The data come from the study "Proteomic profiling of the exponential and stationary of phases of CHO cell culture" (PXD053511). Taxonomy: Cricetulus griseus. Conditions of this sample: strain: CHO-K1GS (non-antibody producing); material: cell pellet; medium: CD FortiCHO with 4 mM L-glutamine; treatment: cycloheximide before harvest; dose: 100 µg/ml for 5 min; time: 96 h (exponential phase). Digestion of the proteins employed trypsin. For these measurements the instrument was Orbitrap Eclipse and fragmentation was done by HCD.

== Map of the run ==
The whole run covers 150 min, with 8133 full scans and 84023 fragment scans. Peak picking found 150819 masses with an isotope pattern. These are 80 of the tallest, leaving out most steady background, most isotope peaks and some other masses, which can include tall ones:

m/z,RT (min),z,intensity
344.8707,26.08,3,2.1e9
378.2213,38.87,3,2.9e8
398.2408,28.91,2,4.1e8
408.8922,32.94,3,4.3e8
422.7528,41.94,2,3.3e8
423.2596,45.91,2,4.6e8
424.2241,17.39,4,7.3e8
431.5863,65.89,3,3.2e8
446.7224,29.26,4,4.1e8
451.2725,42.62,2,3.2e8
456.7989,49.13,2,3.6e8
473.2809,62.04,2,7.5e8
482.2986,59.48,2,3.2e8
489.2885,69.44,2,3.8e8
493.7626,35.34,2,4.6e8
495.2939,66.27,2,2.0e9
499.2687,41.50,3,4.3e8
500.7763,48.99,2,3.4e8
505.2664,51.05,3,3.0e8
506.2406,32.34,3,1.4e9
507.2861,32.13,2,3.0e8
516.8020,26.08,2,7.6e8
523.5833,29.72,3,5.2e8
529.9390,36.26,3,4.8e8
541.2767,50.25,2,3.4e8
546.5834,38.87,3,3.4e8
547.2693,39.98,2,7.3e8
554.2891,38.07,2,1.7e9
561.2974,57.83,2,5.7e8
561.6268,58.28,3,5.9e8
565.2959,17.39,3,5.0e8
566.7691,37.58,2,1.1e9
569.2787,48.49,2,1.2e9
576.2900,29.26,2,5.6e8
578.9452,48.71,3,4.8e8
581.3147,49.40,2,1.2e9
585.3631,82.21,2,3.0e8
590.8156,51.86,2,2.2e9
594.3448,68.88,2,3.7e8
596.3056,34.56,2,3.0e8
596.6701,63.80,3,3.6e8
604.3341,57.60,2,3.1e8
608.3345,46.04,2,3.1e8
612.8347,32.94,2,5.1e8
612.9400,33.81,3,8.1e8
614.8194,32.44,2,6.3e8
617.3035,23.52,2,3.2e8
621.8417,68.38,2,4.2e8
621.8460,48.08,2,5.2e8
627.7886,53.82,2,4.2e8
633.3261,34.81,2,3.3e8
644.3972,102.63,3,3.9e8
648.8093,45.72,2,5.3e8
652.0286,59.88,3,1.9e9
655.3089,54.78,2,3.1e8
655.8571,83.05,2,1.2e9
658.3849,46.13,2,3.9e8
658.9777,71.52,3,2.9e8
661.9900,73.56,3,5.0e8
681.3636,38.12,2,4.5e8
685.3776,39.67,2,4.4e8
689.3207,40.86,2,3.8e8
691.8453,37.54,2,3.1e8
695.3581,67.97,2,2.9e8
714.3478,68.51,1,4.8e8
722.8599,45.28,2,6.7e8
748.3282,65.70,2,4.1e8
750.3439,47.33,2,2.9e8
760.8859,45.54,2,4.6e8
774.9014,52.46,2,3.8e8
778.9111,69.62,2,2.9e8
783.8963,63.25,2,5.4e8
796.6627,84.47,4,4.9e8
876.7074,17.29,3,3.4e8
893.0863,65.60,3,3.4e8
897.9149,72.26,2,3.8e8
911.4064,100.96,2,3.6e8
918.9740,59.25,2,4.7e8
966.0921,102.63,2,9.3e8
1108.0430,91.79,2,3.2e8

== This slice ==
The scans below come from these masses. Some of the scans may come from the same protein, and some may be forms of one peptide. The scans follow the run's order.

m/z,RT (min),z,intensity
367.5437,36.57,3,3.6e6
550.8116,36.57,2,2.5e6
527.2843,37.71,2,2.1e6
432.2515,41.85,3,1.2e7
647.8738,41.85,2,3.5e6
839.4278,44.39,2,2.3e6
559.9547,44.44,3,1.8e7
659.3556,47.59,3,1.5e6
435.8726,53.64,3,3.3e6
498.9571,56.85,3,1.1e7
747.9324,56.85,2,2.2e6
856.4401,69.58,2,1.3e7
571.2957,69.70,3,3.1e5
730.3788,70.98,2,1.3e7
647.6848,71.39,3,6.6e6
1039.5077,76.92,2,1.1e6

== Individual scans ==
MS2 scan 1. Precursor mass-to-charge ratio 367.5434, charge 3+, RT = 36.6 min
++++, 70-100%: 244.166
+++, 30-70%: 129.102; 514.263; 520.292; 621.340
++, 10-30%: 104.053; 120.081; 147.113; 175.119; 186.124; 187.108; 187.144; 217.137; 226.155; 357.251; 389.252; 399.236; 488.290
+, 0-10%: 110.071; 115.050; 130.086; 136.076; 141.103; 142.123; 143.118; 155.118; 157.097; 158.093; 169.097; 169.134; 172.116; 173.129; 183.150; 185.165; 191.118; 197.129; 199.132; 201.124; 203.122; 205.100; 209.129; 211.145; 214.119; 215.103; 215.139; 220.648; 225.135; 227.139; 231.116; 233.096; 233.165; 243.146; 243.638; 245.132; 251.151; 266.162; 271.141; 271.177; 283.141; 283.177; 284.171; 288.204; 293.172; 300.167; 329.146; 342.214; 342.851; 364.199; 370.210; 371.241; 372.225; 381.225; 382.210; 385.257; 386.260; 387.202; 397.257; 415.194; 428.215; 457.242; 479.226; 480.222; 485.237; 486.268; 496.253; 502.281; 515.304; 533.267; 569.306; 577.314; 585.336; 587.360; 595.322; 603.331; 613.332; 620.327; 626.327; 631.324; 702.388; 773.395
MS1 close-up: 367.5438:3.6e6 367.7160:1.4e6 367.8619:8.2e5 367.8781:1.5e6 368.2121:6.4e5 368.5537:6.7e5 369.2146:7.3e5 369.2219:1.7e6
Fragment matches: 104.05 [imm. M], 129.10 [y1-H2O], 130.09 [y1-NH3], 147.11 [y1], 169.10 [b2-NH3], 186.12 [b2], 191.12 [b5-H2O 2+], 214.12 [int GGV], 225.14 [b3-H2O], 226.16 [y2-H2O], 227.14 [y2-NH3], 243.15 [b3], 244.17 [y2], 283.14 [b4-NH3], 300.17 [b4], 329.15 [int GGVD], 342.21 [int KGGV], 357.25 [y3], 371.24 [a5], 381.23 [b5-H2O], 382.21 [b5-NH3], 399.24 [b5], 486.27 [a6], 488.29 [y4], 496.25 [b6-H2O], 514.26 [b6], 585.34 [a7], 587.36 [y5], 595.32 [b7-H2O], 613.33 [b7], 702.39 [y6]
Rank 1: GKGGVDVMLPK
Confidence: 0.99
Looks chimeric with: GGTLFGGDIHK, charge 3, m/z 367.86; its peaks: 115.05 [b2], 284.17 [y2], 397.26 [y3], 569.31 [y5], 626.33 [y6], 773.40 [y7]

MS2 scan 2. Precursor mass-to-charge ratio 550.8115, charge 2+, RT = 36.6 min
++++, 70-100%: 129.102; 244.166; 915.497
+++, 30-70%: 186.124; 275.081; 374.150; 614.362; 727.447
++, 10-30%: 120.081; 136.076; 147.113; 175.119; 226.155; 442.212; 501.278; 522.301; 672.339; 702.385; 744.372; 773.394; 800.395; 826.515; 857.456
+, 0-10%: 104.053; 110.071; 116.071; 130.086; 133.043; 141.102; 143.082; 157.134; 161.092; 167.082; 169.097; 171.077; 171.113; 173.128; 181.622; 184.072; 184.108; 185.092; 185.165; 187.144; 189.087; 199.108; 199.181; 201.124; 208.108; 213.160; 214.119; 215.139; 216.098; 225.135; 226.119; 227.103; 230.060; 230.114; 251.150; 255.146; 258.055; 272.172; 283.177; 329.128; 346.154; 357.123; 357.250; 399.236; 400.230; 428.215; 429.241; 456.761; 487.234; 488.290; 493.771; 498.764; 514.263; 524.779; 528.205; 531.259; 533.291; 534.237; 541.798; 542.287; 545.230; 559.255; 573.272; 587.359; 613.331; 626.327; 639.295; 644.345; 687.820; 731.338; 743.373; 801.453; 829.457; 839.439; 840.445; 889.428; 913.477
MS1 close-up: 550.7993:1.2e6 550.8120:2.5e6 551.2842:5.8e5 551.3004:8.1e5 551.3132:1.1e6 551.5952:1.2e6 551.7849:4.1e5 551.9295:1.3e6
The same neutral mass as scan 1, at another charge and at about the same time. Shared peaks include scan 1's b6, b7, y1, y2, y3, y4, y5 and y6.
Fragment matches: 104.05 [imm. M], 129.10 [y1-H2O], 130.09 [y1-NH3], 147.11 [y1], 169.10 [b2-NH3], 186.12 [b2], 214.12 [int GGV], 225.14 [b3-H2O], 226.12 [b3-NH3], 226.16 [y2-H2O], 244.17 [y2], 357.25 [y3], 399.24 [b5], 488.29 [y4], 514.26 [b6], 522.30 [y10 2+], 587.36 [y5], 613.33 [b7], 702.39 [y6], 744.37 [b8], 801.45 [y7], 829.46 [a9], 839.44 [b9-H2O], 857.46 [b9], 915.50 [y9]
Rank 1: GKGGVDVMLPK
Confidence: 0.99
Looks chimeric with: C(cam)NVIITQPR, charge 2, m/z 550.80; its peaks: 175.12 [y1], 272.17 [y2], 275.08 [b2], 374.15 [b3], 400.23 [y3], 487.23 [b4], 501.28 [y4], 614.36 [y5], 727.45 [y6], 826.52 [y7]

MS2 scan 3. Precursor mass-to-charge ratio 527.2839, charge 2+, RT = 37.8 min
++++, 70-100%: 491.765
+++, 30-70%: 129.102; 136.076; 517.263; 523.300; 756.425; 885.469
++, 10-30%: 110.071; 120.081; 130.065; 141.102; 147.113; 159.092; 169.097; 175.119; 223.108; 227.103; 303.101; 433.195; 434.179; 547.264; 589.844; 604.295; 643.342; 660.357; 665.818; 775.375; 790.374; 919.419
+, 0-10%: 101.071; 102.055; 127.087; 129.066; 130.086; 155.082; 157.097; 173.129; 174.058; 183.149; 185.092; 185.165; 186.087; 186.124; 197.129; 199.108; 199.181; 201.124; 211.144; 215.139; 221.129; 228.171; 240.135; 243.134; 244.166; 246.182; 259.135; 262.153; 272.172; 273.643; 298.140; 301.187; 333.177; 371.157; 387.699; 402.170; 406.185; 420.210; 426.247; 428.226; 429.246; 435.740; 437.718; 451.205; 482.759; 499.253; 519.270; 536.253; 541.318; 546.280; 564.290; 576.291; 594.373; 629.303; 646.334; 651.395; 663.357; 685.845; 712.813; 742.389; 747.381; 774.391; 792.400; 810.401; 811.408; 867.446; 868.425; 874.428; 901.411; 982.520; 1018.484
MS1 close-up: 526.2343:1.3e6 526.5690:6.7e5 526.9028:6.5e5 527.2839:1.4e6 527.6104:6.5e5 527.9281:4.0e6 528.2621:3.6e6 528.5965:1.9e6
Fragment matches: 101.07 [imm. Q], 102.06 [imm. E], 129.10 [y1-H2O], 130.09 [y1-NH3], 141.10 [a2], 147.11 [y1], 169.10 [b2], 244.17 [y2], 298.14 [b3], 301.19 [y3], 429.25 [y4], 482.76 [y9-H2O 2+], 491.77 [y9 2+], 643.34 [y6], 756.43 [y7], 810.40 [b8], 885.47 [y8], 982.52 [y9]
Rank 1: APELDVQGPK
Confidence: 0.99
Looks chimeric with: QNAHIVEWSPSGEK, charge 3, m/z 527.93; its peaks: 333.18 [y3], 420.21 [y4], 451.21 [b4], 517.26 [y5], 564.29 [b5], 604.30 [y6], 663.36 [b6], 790.37 [y7], 792.40 [b7], 919.42 [y8], 1018.48 [y9]

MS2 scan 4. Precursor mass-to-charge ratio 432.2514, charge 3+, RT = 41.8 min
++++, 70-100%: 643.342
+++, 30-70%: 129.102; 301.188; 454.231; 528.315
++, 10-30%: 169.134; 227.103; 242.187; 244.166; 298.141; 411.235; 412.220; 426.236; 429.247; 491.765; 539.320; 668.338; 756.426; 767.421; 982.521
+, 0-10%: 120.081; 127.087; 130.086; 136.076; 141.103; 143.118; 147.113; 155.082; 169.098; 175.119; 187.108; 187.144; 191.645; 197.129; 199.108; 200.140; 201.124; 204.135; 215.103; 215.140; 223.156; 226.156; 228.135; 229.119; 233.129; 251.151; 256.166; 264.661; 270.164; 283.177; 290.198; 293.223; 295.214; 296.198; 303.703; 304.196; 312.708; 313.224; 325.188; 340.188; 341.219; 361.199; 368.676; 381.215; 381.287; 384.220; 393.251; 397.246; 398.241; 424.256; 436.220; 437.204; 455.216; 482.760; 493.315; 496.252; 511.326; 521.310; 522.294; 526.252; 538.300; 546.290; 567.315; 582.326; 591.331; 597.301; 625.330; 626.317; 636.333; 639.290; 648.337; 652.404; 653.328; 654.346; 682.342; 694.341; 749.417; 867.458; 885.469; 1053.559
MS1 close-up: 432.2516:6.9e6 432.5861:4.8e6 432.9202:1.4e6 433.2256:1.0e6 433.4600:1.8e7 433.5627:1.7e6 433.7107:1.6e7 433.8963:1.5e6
Relative to scan 3, this peptide measures about 241.18 Da heavier. The peaks in common include that scan's y2, y3, y4, y6, y7, y8, y9 and y9 2+. Moved by the same mass: scan 3's b3 to 539.32 (b5 here).
Fragment matches: 127.09 [int GP-CO], 129.10 [y1-H2O], 130.09 [y1-NH3], 141.10 [int AP-CO], 147.11 [y1], 155.08 [int GP], 169.10 [int AP], 187.11 [int DV-CO], 197.13 [b4-NH3 2+], 199.11 [int PE-CO], 200.14 [int KA], 201.12 [int LD-CO], 215.10 [int DV], 226.16 [y2-H2O], 227.10 [int PE], 228.14 [int VQ], 229.12 [int LD], 242.19 [b2], 244.17 [y2], 264.66 [y5 2+], 270.16 [b5 2+], 283.18 [y3-H2O], 295.21 [b3-H2O], 296.20 [b3-NH3], 298.14 [int APE], 301.19 [y3], 313.22 [b3], 340.19 [int PEL], 384.22 [b7 2+], 393.25 [b4-NH3], 411.24 [y4-H2O], 412.22 [y4-NH3], 426.24 [int KAPE], 429.25 [y4], 455.22 [int PELD], 482.76 [y9-H2O 2+], 491.77 [y9 2+], 511.33 [a5], 521.31 [b5-H2O], 522.29 [b5-NH3], 528.32 [y5], 539.32 [b5], 582.33 [y11-H2O 2+], 591.33 [y11 2+], 625.33 [y6-H2O], 626.32 [y6-NH3], 643.34 [y6], 652.40 [b6], 682.34 [int PELDVQ], 749.42 [b7-H2O], 756.43 [y7], 867.46 [y8-H2O], 885.47 [y8], 982.52 [y9], 1053.56 [y10]
Rank 1: IKAPELDVQGPK
Confidence: 0.99

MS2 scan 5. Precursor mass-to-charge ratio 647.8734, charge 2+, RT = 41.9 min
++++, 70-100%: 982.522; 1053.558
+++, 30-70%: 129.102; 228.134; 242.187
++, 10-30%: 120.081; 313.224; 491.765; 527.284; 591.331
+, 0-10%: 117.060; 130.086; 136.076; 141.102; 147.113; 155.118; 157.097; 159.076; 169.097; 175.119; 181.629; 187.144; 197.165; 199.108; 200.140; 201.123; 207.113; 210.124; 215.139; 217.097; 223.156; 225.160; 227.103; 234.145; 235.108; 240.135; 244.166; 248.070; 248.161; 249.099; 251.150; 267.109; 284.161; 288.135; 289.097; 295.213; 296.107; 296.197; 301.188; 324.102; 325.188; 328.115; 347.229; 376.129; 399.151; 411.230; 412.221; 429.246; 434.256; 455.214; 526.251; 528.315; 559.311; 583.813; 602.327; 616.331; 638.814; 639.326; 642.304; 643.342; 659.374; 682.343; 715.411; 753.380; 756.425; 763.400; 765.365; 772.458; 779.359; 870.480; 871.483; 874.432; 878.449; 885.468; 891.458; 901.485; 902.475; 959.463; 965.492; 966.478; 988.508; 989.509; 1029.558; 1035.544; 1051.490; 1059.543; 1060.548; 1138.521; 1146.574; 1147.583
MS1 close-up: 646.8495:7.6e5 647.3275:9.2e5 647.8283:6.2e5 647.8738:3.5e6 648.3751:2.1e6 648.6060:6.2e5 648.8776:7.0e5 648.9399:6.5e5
The same neutral mass as scan 4, at another charge and at about the same time. Shared peaks include scan 4's y5, y6, y7, y8, y9, y9 2+, y10 and y11 2+.
Fragment matches: 129.10 [y1-H2O], 130.09 [y1-NH3], 141.10 [int AP-CO], 147.11 [y1], 169.10 [int AP], 199.11 [int PE-CO], 200.14 [int KA], 225.16 [b2-NH3], 227.10 [int PE], 228.13 [int VQ], 242.19 [b2], 244.17 [y2], 284.16 [y3-NH3], 295.21 [b3-H2O], 296.20 [b3-NH3], 301.19 [y3], 313.22 [b3], 412.22 [y4-NH3], 429.25 [y4], 455.21 [int PELD], 491.77 [y9 2+], 527.28 [y10 2+], 528.32 [y5], 591.33 [y11 2+], 643.34 [y6], 682.34 [int PELDVQ], 756.43 [y7], 885.47 [y8], 965.49 [y9-NH3], 982.52 [y9], 1035.54 [y10-H2O], 1053.56 [y10]
Rank 1: IKAPELDVQGPK
Confidence: 0.99
Looks chimeric with: FSASGELGNGNIK, charge 2, m/z 647.33; its peaks: 235.11 [b2], 602.33 [y6], 715.41 [y7], 988.51 [y10], 1059.54 [y11], 1146.57 [y12]

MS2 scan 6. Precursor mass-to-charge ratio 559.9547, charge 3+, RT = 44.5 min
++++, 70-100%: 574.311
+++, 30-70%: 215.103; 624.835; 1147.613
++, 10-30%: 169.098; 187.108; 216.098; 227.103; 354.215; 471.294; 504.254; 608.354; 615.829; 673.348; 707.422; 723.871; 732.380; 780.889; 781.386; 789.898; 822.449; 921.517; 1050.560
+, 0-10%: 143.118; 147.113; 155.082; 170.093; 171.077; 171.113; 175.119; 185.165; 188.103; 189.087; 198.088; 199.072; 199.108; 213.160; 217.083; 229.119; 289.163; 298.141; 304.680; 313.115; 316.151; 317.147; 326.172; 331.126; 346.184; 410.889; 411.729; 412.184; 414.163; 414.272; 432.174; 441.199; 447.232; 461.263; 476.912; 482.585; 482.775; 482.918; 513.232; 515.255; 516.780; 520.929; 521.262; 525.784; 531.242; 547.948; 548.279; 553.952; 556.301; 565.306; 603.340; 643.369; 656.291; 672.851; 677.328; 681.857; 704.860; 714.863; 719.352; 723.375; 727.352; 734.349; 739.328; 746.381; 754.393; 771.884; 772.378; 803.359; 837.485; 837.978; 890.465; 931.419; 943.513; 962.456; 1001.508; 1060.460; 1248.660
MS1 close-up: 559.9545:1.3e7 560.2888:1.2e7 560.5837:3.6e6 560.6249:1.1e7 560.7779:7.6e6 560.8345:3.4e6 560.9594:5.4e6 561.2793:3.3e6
Fragment matches: 143.12 [int GL-CO], 147.11 [y1], 155.08 [int GP], 171.11 [int GL], 187.11 [a2], 188.10 [int TN-CO], 189.09 [int DT-CO], 198.09 [int TN-H2O], 199.07 [int DT-H2O], 199.11 [int TP], 215.10 [b2], 216.10 [int TN], 217.08 [int DT], 227.10 [int PE], 229.12 [int EV], 298.14 [b3-H2O], 304.68 [y6 2+], 313.12 [int DTN-H2O], 316.15 [b3], 317.15 [int TNT], 326.17 [int PEV], 331.13 [int DTN], 354.22 [y7 2+], 411.73 [y8 2+], 412.18 [b4-H2O], 414.27 [y4], 432.17 [int DTNT], 441.20 [int PEVD], 461.26 [y9 2+], 471.29 [y5], 513.23 [b5-H2O], 516.78 [y10-H2O 2+], 525.78 [y10 2+], 531.24 [b5], 553.95 [precursor-H2O 3+], 565.31 [y11-H2O 2+], 574.31 [y11 2+], 608.35 [y6], 615.83 [y12-H2O 2+], 624.84 [y12 2+], 672.85 [y13-H2O 2+], 673.35 [y13-NH3 2+], 677.33 [int PEVDVH], 681.86 [y13 2+], 707.42 [y7], 723.38 [y14-H2O 2+], 723.87 [y14-NH3 2+], 732.38 [y14 2+], 739.33 [b7-H2O], 780.89 [y15-H2O 2+], 781.39 [y15-NH3 2+], 789.90 [y15 2+], 822.45 [y8], 921.52 [y9], 1050.56 [y10], 1147.61 [y11], 1248.66 [y12]
Rank 1: VDTNTPEVDVHGPGLK
Confidence: 0.99
Looks chimeric with: KDEPDAFQELGTGNR, charge 3, m/z 559.60; its peaks: 175.12 [y1], 289.16 [y2], 346.18 [y3], 447.23 [y4], 504.25 [y5], 656.29 [b6], 746.38 [y7], 803.36 [b7], 931.42 [b8], 1060.46 [b9]

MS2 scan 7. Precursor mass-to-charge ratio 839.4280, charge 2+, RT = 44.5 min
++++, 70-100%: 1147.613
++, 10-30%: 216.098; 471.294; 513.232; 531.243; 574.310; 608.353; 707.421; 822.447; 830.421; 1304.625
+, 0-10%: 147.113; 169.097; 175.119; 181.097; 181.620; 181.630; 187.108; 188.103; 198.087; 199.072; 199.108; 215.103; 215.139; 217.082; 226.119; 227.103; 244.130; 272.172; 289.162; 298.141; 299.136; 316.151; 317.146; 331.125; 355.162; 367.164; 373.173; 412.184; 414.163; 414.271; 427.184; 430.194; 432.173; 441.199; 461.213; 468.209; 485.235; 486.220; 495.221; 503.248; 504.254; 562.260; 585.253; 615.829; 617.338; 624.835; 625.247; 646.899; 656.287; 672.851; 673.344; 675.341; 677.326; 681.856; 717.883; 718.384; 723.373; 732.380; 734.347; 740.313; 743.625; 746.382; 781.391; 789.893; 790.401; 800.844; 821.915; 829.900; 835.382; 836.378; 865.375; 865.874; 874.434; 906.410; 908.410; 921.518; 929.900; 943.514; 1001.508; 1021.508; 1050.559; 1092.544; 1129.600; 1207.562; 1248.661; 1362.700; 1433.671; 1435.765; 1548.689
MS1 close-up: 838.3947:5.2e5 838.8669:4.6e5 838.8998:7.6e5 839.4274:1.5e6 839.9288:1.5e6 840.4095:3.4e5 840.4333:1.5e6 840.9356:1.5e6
The same neutral mass as scan 6, in a different charge state and at about the same time. The peaks in common include that scan's y10, y11, y11 2+, y12, y12 2+, y13 2+, y14 2+ and y15 2+.
Fragment matches: 147.11 [y1], 181.10 [int TP-H2O], 187.11 [a2], 188.10 [int TN-CO], 198.09 [int TN-H2O], 199.07 [int DT-H2O], 199.11 [int TP], 215.10 [b2], 216.10 [int TN], 217.08 [int DT], 227.10 [int PE], 298.14 [b3-H2O], 299.14 [int TNT-H2O], 316.15 [b3], 317.15 [int TNT], 331.13 [int DTN], 412.18 [b4-H2O], 414.27 [y4], 430.19 [b4], 432.17 [int DTNT], 441.20 [int PEVD], 471.29 [y5], 503.25 [a5], 513.23 [b5-H2O], 531.24 [b5], 574.31 [y11 2+], 608.35 [y6], 615.83 [y12-H2O 2+], 624.84 [y12 2+], 672.85 [y13-H2O 2+], 673.34 [y13-NH3 2+], 677.33 [int PEVDVH], 681.86 [y13 2+], 707.42 [y7], 723.37 [y14-H2O 2+], 732.38 [y14 2+], 740.31 [b7-NH3], 789.89 [y15 2+], 790.40 [y15 2+ isotope], 822.45 [y8], 830.42 [precursor-H2O 2+], 921.52 [y9], 1050.56 [y10], 1129.60 [y11-H2O], 1147.61 [y11], 1207.56 [b11], 1248.66 [y12], 1362.70 [y13]
Rank 1: VDTNTPEVDVHGPGLK
Confidence: 0.99
Looks chimeric with: KDEPDAFQELGTGNR, charge 2, m/z 838.90; its peaks: 175.12 [y1], 244.13 [b2], 289.16 [y2], 373.17 [b3], 504.25 [y5], 585.25 [b5], 617.34 [y6], 656.29 [b6], 746.38 [y7], 874.43 [y8], 1021.51 [y9], 1092.54 [y10], 1304.63 [y12], 1433.67 [y13], 1548.69 [y14]

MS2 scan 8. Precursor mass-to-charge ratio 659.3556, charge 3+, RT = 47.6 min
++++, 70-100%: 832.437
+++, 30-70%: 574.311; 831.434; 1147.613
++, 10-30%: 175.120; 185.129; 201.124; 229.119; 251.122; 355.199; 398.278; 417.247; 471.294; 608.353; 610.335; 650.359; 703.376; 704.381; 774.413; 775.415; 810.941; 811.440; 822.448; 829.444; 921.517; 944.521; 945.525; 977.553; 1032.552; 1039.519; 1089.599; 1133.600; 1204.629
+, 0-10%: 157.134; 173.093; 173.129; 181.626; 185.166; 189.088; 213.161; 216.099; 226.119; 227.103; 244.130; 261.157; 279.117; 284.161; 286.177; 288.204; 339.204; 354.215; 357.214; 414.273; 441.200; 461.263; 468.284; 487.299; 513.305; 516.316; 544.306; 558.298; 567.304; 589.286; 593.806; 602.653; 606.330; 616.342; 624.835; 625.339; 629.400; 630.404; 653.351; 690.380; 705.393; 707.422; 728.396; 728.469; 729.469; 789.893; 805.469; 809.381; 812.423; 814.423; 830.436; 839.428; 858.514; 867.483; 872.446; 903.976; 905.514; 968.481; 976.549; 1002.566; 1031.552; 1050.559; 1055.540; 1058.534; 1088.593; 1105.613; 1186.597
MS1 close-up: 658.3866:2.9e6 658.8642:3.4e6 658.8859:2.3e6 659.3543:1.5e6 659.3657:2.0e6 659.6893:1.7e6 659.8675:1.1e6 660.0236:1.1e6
Against scan 6, the neutral mass is about 298.20 Da heavier. The peaks in common include scan 6's y8, y9, y9 2+, y10, y11, y11 2+, y12 2+ and y15 2+. Moved by the same mass: that scan's b2 to 513.31 (b5 here), b5 to 829.44 (b8 here).
Fragment matches: 354.22 [y7 2+], 398.28 [b4], 414.27 [y4], 441.20 [int PEVD], 461.26 [y9 2+], 471.29 [y5], 513.31 [b5], 574.31 [y11 2+], 602.65 [y17 3+], 608.35 [y6], 624.84 [y12 2+], 625.34 [y12 2+ isotope], 653.35 [precursor-H2O 3+], 707.42 [y7], 728.40 [b7], 789.89 [y15 2+], 811.44 [b8-H2O], 812.42 [b8-NH3], 822.45 [y8], 829.44 [b8], 839.43 [y16 2+], 921.52 [y9], 1032.55 [y10-H2O], 1050.56 [y10], 1055.54 [b10], 1147.61 [y11]
Rank 1: GLKVDTNTPEVDVHGPGLK
Confidence: 0.99
Looks chimeric with: LATSLGASEQALR, charge 2, m/z 658.86; its peaks: 175.12 [y1], 185.13 [b2], 286.18 [b3], 288.20 [y2], 487.30 [y4], 616.34 [y5], 703.38 [y6], 774.41 [y7], 831.43 [y8], 944.52 [y9], 1031.55 [y10]

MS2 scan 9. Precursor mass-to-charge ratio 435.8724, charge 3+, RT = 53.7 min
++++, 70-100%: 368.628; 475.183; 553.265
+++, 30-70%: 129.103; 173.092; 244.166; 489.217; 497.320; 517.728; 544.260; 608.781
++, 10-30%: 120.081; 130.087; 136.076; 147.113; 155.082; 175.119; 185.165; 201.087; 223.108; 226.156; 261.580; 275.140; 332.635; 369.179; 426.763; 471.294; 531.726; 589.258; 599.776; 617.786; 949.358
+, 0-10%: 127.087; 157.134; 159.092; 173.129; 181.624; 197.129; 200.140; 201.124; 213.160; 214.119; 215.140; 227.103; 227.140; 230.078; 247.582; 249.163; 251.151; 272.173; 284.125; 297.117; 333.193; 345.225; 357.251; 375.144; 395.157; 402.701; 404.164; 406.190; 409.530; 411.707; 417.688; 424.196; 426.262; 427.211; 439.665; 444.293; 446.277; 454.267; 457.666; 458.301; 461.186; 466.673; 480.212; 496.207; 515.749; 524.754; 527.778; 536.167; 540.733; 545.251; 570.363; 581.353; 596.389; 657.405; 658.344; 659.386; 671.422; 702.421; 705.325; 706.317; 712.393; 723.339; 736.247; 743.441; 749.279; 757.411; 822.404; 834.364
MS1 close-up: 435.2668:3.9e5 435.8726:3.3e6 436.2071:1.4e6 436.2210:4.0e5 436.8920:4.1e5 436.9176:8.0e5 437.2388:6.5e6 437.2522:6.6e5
Fragment matches: 129.10 [y1-H2O], 130.09 [y1-NH3], 147.11 [y1], 173.09 [a2], 201.09 [b2], 226.16 [y2-H2O], 227.14 [y2-NH3], 244.17 [y2], 284.13 [int EGP], 357.25 [y3], 369.18 [y10 3+], 402.70 [y7-H2O 2+], 411.71 [y7 2+], 454.27 [y4-NH3], 471.29 [y4], 515.75 [y9-H2O 2+], 524.75 [y9 2+], 544.26 [y10-H2O 2+], 553.27 [y10 2+], 570.36 [y5], 608.78 [y11-H2O 2+], 617.79 [y11 2+], 705.33 [y6-H2O], 706.32 [y6-NH3], 723.34 [y6], 736.25 [b7], 822.40 [y7], 949.36 [b9]
Rank 1: AEGPEVDVNLPK + a calcium ion in place of two protons (+37.947 Da) (site open)
Confidence: 0.90

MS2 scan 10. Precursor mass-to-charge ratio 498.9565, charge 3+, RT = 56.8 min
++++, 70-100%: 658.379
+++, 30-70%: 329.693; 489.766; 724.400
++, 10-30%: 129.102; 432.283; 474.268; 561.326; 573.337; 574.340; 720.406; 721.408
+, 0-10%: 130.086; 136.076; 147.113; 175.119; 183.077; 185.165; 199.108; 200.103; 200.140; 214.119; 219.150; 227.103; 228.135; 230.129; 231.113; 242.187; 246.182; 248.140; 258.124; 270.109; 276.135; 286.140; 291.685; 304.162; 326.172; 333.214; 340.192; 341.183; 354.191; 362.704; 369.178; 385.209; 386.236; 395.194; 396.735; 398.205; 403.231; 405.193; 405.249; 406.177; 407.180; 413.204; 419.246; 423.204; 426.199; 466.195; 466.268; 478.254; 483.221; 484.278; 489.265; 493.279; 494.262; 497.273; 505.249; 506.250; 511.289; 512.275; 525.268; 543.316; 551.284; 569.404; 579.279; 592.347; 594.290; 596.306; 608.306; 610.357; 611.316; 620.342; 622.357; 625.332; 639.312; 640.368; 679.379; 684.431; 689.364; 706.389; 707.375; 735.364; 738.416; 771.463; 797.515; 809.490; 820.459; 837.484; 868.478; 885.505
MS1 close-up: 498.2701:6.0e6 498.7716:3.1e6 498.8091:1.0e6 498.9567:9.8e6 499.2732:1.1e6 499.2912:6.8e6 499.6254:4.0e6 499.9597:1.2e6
Fragment matches: 129.10 [y1-H2O], 130.09 [y1-NH3], 147.11 [y1], 199.11 [int PE-CO], 200.14 [int NL-CO], 214.12 [int VN], 227.10 [int PE], 228.14 [int NL], 242.19 [b2], 246.18 [y2], 270.11 [int GPD], 326.17 [int PEV], 329.69 [y6 2+], 333.21 [y3], 354.19 [b7-NH3 2+], 362.70 [b7 2+], 369.18 [int GPDV], 386.24 [y7 2+], 398.21 [int KGPD], 413.20 [int PEVS], 419.25 [b8 2+], 426.20 [int PDVN], 432.28 [y4], 484.28 [y9-NH3 2+], 493.28 [precursor-NH3 3+], 494.26 [b5-NH3], 511.29 [b5], 512.28 [int PEVSV], 543.32 [y5-H2O], 561.33 [y5], 592.35 [b6-H2O], 610.36 [b6], 640.37 [y6-H2O], 658.38 [y6], 706.39 [b7-H2O], 707.38 [b7-NH3], 724.40 [b7], 771.46 [y7], 809.49 [a8], 820.46 [b8-NH3], 837.48 [b8], 868.48 [y8-NH3], 885.51 [y8]
Rank 1: LKGPDVNLPEVSVK
Confidence: 0.99
Looks chimeric with: QFFVAVER, charge 2, m/z 498.27; its peaks: 175.12 [y1], 276.14 [b2], 304.16 [y2], 403.23 [y3], 423.20 [b3], 474.27 [y4], 573.34 [y5], 720.41 [y6]

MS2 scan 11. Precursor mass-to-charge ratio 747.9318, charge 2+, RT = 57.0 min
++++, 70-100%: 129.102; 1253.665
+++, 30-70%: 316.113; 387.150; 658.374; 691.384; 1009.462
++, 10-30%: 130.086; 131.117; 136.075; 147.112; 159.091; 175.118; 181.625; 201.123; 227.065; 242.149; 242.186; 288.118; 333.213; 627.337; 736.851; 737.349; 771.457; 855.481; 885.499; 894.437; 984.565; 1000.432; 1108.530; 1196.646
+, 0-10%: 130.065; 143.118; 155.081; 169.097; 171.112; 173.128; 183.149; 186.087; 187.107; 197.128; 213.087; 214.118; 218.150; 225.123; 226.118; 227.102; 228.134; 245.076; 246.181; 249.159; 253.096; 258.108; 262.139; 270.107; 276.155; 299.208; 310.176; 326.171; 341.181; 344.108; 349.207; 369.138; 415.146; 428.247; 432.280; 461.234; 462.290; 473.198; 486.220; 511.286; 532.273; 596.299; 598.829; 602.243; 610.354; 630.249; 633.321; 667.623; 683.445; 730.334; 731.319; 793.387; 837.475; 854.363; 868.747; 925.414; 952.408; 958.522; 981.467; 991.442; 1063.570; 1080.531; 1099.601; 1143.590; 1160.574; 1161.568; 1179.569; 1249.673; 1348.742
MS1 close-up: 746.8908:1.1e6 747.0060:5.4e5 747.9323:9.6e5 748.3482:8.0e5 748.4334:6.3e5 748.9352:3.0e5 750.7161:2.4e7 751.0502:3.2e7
Same neutral mass as scan 10, in a different charge state and at about the same time. Recurring here: scan 10's b8, y1, y2, y3, y4, y6, y7 and y8.
Fragment matches: 129.10 [y1-H2O], 130.09 [y1-NH3], 147.11 [y1], 242.19 [b2], 246.18 [y2], 270.11 [int GPD], 299.21 [b3], 326.17 [int PEV], 333.21 [y3], 432.28 [y4], 511.29 [b5], 598.83 [y11 2+], 610.35 [b6], 627.34 [y12 2+], 658.37 [y6], 691.38 [y13 2+], 771.46 [y7], 837.48 [b8], 885.50 [y8], 984.57 [y9], 1063.57 [b10], 1099.60 [y10], 1196.65 [y11], 1249.67 [b12], 1253.67 [y12], 1348.74 [b13]
Rank 1: LKGPDVNLPEVSVK
Confidence: 0.99

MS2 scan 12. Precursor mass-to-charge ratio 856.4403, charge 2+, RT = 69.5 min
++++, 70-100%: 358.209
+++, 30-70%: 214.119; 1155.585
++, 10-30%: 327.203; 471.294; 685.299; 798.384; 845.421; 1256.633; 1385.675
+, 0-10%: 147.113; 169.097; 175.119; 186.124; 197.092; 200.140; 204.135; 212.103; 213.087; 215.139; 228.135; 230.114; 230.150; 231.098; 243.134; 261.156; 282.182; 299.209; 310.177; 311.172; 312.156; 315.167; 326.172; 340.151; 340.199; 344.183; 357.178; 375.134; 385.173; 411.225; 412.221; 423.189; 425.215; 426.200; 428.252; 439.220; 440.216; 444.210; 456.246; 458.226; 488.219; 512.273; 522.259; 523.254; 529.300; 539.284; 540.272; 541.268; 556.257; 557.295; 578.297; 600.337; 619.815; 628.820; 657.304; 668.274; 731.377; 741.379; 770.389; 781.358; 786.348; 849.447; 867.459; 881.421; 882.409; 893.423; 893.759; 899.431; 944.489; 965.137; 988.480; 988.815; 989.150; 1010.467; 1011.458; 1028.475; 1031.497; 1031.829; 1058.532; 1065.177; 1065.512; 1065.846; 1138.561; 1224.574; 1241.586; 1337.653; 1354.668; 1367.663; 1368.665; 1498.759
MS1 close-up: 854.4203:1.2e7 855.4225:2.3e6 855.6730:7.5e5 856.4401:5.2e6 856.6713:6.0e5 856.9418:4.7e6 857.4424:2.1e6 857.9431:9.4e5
Fragment matches: 147.11 [y1], 186.12 [a2], 197.09 [b2-NH3], 200.14 [int NI-CO], 204.14 [y2], 212.10 [int PN], 213.09 [int ET-H2O], 214.12 [b2], 215.14 [int IE-CO], 228.14 [int NI], 231.10 [int ET], 243.13 [int IE], 261.16 [y3], 299.21 [a3], 310.18 [b3-NH3], 311.17 [int PNV], 326.17 [int IET-H2O], 327.20 [b3], 340.20 [y4-H2O], 344.18 [int IET], 357.18 [int NIE], 358.21 [y4], 375.13 [int NME], 412.22 [int TPNV], 425.22 [int PNVN], 428.25 [a4], 439.22 [b4-NH3], 456.25 [b4], 458.23 [int NIET], 471.29 [y5], 488.22 [int NMEI], 529.30 [a5], 539.28 [b5-H2O], 540.27 [b5-NH3], 556.26 [int PNVNM], 557.30 [b5], 578.30 [y11 2+], 600.34 [y6], 619.82 [y12-H2O 2+], 628.82 [y12 2+], 685.30 [int PNVNME], 731.38 [y7], 845.42 [y8], 849.45 [b8-H2O], 867.46 [b8], 944.49 [y9], 1058.53 [y10], 1138.56 [y11-NH3], 1155.59 [y11], 1241.59 [b11], 1256.63 [y12], 1337.65 [b12-NH3], 1354.67 [b12], 1367.66 [y13-H2O], 1368.67 [y13-H2O isotope], 1385.68 [y13], 1498.76 [y14]
Rank 1: VNIETPNVNMEIPGGK
Confidence: 0.99

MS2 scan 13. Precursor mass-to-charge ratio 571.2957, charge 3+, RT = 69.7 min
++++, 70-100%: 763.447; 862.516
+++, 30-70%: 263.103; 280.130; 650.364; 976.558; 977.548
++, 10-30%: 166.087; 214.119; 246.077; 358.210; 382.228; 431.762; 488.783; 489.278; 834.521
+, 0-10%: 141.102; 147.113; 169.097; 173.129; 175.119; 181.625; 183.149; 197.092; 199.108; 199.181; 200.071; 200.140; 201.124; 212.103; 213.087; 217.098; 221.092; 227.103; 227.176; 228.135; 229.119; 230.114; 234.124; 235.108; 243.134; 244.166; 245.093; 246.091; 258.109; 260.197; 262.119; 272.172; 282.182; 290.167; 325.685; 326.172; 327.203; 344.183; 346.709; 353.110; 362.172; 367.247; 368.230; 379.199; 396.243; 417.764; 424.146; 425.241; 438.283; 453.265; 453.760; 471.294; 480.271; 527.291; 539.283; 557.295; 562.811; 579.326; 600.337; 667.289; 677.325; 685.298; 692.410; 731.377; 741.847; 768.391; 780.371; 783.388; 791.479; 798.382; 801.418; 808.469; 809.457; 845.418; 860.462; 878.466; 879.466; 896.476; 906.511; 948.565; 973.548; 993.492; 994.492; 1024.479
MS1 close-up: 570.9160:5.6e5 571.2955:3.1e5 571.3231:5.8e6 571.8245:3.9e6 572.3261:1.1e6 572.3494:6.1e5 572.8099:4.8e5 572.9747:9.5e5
Same neutral mass as scan 12, at another charge and at about the same time. The peaks in common include scan 12's b3, b5, y1, y4, y5, y6, y7 and y8.
Fragment matches: 147.11 [y1], 197.09 [b2-NH3], 214.12 [b2], 327.20 [b3], 358.21 [y4], 471.29 [y5], 539.28 [b5-H2O], 557.30 [b5], 600.34 [y6], 731.38 [y7], 768.39 [b7], 845.42 [y8]
Rank 1: VNIETPNVNMEIPGGK
Confidence: 0.90
Looks chimeric with: SLMDHTIPEV, charge 2, m/z 571.28; its peaks: 201.12 [b2], 344.18 [y3], 685.30 [b6], 798.38 [b7], 1024.48 [b9]

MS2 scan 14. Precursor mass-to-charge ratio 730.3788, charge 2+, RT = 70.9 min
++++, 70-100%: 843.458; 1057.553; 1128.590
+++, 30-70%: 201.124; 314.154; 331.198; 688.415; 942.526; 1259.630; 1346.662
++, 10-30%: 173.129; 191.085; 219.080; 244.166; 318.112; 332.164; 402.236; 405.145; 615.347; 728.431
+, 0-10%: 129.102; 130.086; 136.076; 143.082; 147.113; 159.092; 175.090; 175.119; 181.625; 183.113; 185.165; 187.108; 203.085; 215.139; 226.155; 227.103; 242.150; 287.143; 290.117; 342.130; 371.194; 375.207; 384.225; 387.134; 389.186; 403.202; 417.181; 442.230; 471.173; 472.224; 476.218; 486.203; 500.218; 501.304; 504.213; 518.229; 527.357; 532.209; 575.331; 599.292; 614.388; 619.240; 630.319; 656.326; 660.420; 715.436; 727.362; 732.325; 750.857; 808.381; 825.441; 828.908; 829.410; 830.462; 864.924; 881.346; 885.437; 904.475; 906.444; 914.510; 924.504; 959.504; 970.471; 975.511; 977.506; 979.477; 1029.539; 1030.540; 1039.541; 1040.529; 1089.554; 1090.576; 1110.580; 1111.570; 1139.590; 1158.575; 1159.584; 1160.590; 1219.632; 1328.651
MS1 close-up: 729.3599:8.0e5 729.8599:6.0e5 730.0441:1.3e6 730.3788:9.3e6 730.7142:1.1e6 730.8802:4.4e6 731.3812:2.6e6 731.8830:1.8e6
Fragment matches: 129.10 [y1-H2O], 130.09 [y1-NH3], 147.11 [y1], 173.13 [a2], 175.09 [int MA-CO], 183.11 [b2-H2O], 191.09 [int SM-CO], 201.12 [b2], 203.09 [int MA], 219.08 [int SM], 226.16 [y2-H2O], 244.17 [y2], 290.12 [int SMA], 314.15 [b3-H2O], 318.11 [int MAD], 331.20 [y3], 332.16 [b3], 375.21 [a4], 384.23 [y4-H2O], 402.24 [y4], 403.20 [b4], 405.15 [int SMAD], 417.18 [int MADV], 442.23 [int VDLN], 500.22 [b5-H2O], 501.30 [y5], 518.23 [b5], 599.29 [b6-H2O], 615.35 [y6], 630.32 [y12 2+], 728.43 [y7], 732.33 [b7], 825.44 [y8-H2O], 843.46 [y8], 942.53 [y9], 1039.54 [y10-H2O], 1040.53 [y10-NH3], 1057.55 [y10], 1110.58 [y11-H2O], 1111.57 [y11-NH3], 1128.59 [y11], 1259.63 [y12], 1328.65 [y13-H2O], 1346.66 [y13]
Rank 1: ISMADVDLNVASPK
Confidence: 0.99

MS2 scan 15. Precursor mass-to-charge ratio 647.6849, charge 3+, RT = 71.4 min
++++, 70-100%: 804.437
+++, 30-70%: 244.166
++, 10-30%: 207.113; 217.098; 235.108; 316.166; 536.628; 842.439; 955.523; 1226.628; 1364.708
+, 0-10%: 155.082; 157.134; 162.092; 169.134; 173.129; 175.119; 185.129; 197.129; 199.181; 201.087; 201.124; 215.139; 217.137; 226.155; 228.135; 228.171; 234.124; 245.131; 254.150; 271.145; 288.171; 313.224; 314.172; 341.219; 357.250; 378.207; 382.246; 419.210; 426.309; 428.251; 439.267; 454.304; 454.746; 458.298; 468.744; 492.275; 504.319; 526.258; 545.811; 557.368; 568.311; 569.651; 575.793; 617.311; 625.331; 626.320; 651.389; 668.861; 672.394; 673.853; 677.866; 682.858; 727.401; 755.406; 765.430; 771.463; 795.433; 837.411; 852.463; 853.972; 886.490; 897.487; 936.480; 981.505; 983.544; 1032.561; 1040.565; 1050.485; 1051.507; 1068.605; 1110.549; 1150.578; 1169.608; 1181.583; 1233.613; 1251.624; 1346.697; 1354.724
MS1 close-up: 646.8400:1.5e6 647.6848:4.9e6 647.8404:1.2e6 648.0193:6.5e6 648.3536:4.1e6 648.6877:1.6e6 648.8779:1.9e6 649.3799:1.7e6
Fragment matches: 155.08 [int PG], 169.13 [int VP-CO], 173.13 [int VT-CO], 197.13 [int VP], 201.12 [int VT], 207.11 [a2], 215.14 [int TL], 217.10 [b2-H2O], 226.16 [y2-H2O], 228.17 [int VK], 235.11 [b2], 244.17 [y2], 254.15 [int VPG], 316.17 [b3-H2O], 357.25 [y3], 378.21 [b8-NH3 2+], 382.25 [int PGVK], 439.27 [int PGVKG], 458.30 [y4], 492.28 [y9 2+], 536.63 [y16 3+], 557.37 [y5], 568.31 [int PGVKGE], 569.65 [y17 3+], 626.32 [b13-H2O 2+], 668.86 [y13-H2O 2+], 672.39 [y6], 677.87 [y13 2+], 727.40 [y14 2+], 755.41 [b8-NH3], 771.46 [y7], 795.43 [y16-H2O 2+], 804.44 [y16 2+], 853.97 [y17 2+], 886.49 [y8], 897.49 [y18 2+], 983.54 [y9], 1040.57 [y10], 1169.61 [y11], 1226.63 [y12], 1354.72 [y13]
Rank 1: FSVPGVKGEGPDVDVTLPK
Confidence: 0.99
Looks chimeric with: IAEESNFPFIK, charge 2, m/z 647.84; its peaks: 185.13 [b2], 314.17 [b3], 504.32 [y4], 651.39 [y5], 765.43 [y6], 852.46 [y7], 981.51 [y8], 1110.55 [y9], 1181.58 [y10]

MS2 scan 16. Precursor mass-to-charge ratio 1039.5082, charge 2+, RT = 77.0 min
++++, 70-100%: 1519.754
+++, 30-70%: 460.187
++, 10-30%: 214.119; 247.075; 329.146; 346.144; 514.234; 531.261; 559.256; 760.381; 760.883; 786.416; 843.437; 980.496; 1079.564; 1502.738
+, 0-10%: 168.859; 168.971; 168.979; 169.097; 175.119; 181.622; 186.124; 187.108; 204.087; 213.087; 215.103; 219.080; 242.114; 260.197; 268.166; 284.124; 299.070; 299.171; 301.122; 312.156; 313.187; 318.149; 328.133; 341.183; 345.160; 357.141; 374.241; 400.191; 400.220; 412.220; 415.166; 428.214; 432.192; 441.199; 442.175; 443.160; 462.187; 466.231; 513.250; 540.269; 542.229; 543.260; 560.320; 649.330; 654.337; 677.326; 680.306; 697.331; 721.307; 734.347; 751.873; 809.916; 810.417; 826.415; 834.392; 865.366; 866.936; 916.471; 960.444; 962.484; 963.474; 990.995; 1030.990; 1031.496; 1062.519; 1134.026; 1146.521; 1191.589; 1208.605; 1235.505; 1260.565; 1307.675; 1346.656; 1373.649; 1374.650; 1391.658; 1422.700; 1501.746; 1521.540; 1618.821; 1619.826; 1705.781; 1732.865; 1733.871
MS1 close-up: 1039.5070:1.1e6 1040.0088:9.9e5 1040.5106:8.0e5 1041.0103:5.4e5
Fragment matches: 186.12 [int VN-CO], 187.11 [int DV-CO], 213.09 [int PD], 214.12 [int VN], 215.10 [int DV], 219.08 [a2], 247.08 [b2], 260.20 [y2], 284.12 [int GPE], 312.16 [int VPD], 313.19 [int VNV], 318.15 [a3], 328.13 [b3-H2O], 329.15 [int DVN], 346.14 [b3], 374.24 [y3], 428.21 [int DVNV], 432.19 [a4], 441.20 [int PDVE], 442.18 [b4-H2O], 443.16 [b4-NH3], 460.19 [b4], 531.26 [a5], 540.27 [int PDVEV], 542.23 [b5-NH3], 543.26 [int EWNL], 559.26 [b5], 560.32 [y4], 654.34 [y11 2+], 677.33 [int PDVEVH], 751.87 [y13-NH3 2+], 760.38 [y13 2+], 760.88 [y13 2+ isotope], 786.42 [y6], 809.92 [y14 2+], 810.42 [y14 2+ isotope], 826.42 [y7-NH3], 843.44 [y7], 866.94 [y15 2+], 916.47 [y16 2+], 962.48 [y8-H2O], 963.47 [y8-NH3], 980.50 [y8], 1030.99 [precursor-NH3 2+], 1031.50 [precursor-NH3 2+ isotope], 1079.56 [y9], 1191.59 [y10-NH3], 1208.61 [y10], 1307.68 [y11], 1422.70 [y12], 1501.75 [y13-H2O], 1502.74 [y13-NH3], 1519.75 [y13], 1618.82 [y14], 1619.83 [y14 isotope], 1732.87 [y15]
Rank 1: MDVNVPDVEVHGPEWNLK
Confidence: 0.99

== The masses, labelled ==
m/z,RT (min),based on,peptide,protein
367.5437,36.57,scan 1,GKGGVDVMLPK,Ahnak
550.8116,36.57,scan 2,GKGGVDVMLPK,Ahnak
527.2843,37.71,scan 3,APELDVQGPK,Ahnak
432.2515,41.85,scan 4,IKAPELDVQGPK,Ahnak
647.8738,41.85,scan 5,IKAPELDVQGPK,Ahnak
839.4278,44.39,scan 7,VDTNTPEVDVHGPGLK,Ahnak
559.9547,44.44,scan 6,VDTNTPEVDVHGPGLK,Ahnak
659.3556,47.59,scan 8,GLKVDTNTPEVDVHGPGLK,Ahnak
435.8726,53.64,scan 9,AEGPEVDVNLPK with a calcium ion in place of two protons (+37.947 Da); the site is not settled,Ahnak
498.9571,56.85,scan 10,LKGPDVNLPEVSVK,Ahnak
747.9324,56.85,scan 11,LKGPDVNLPEVSVK,Ahnak
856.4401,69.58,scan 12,VNIETPNVNMEIPGGK,Ahnak
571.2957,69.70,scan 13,VNIETPNVNMEIPGGK,Ahnak
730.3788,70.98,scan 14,ISMADVDLNVASPK,Ahnak
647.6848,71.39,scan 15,FSVPGVKGEGPDVDVTLPK,Ahnak
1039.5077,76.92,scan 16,MDVNVPDVEVHGPEWNLK,Ahnak

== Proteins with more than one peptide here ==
- Scans 1, 2, 3, 4, 5, 6, 7, 8, 9, 10, 11, 12, 13, 14, 15 and 16: 11 peptides of Neuroblast differentiation-associated protein AHNAK isoform X20 (Ahnak, A0A9J7GVT0). These scans cover residues 571-595, 600-629, 638-656, 666-695, 730-748 and 764-775 of its 5551 residues.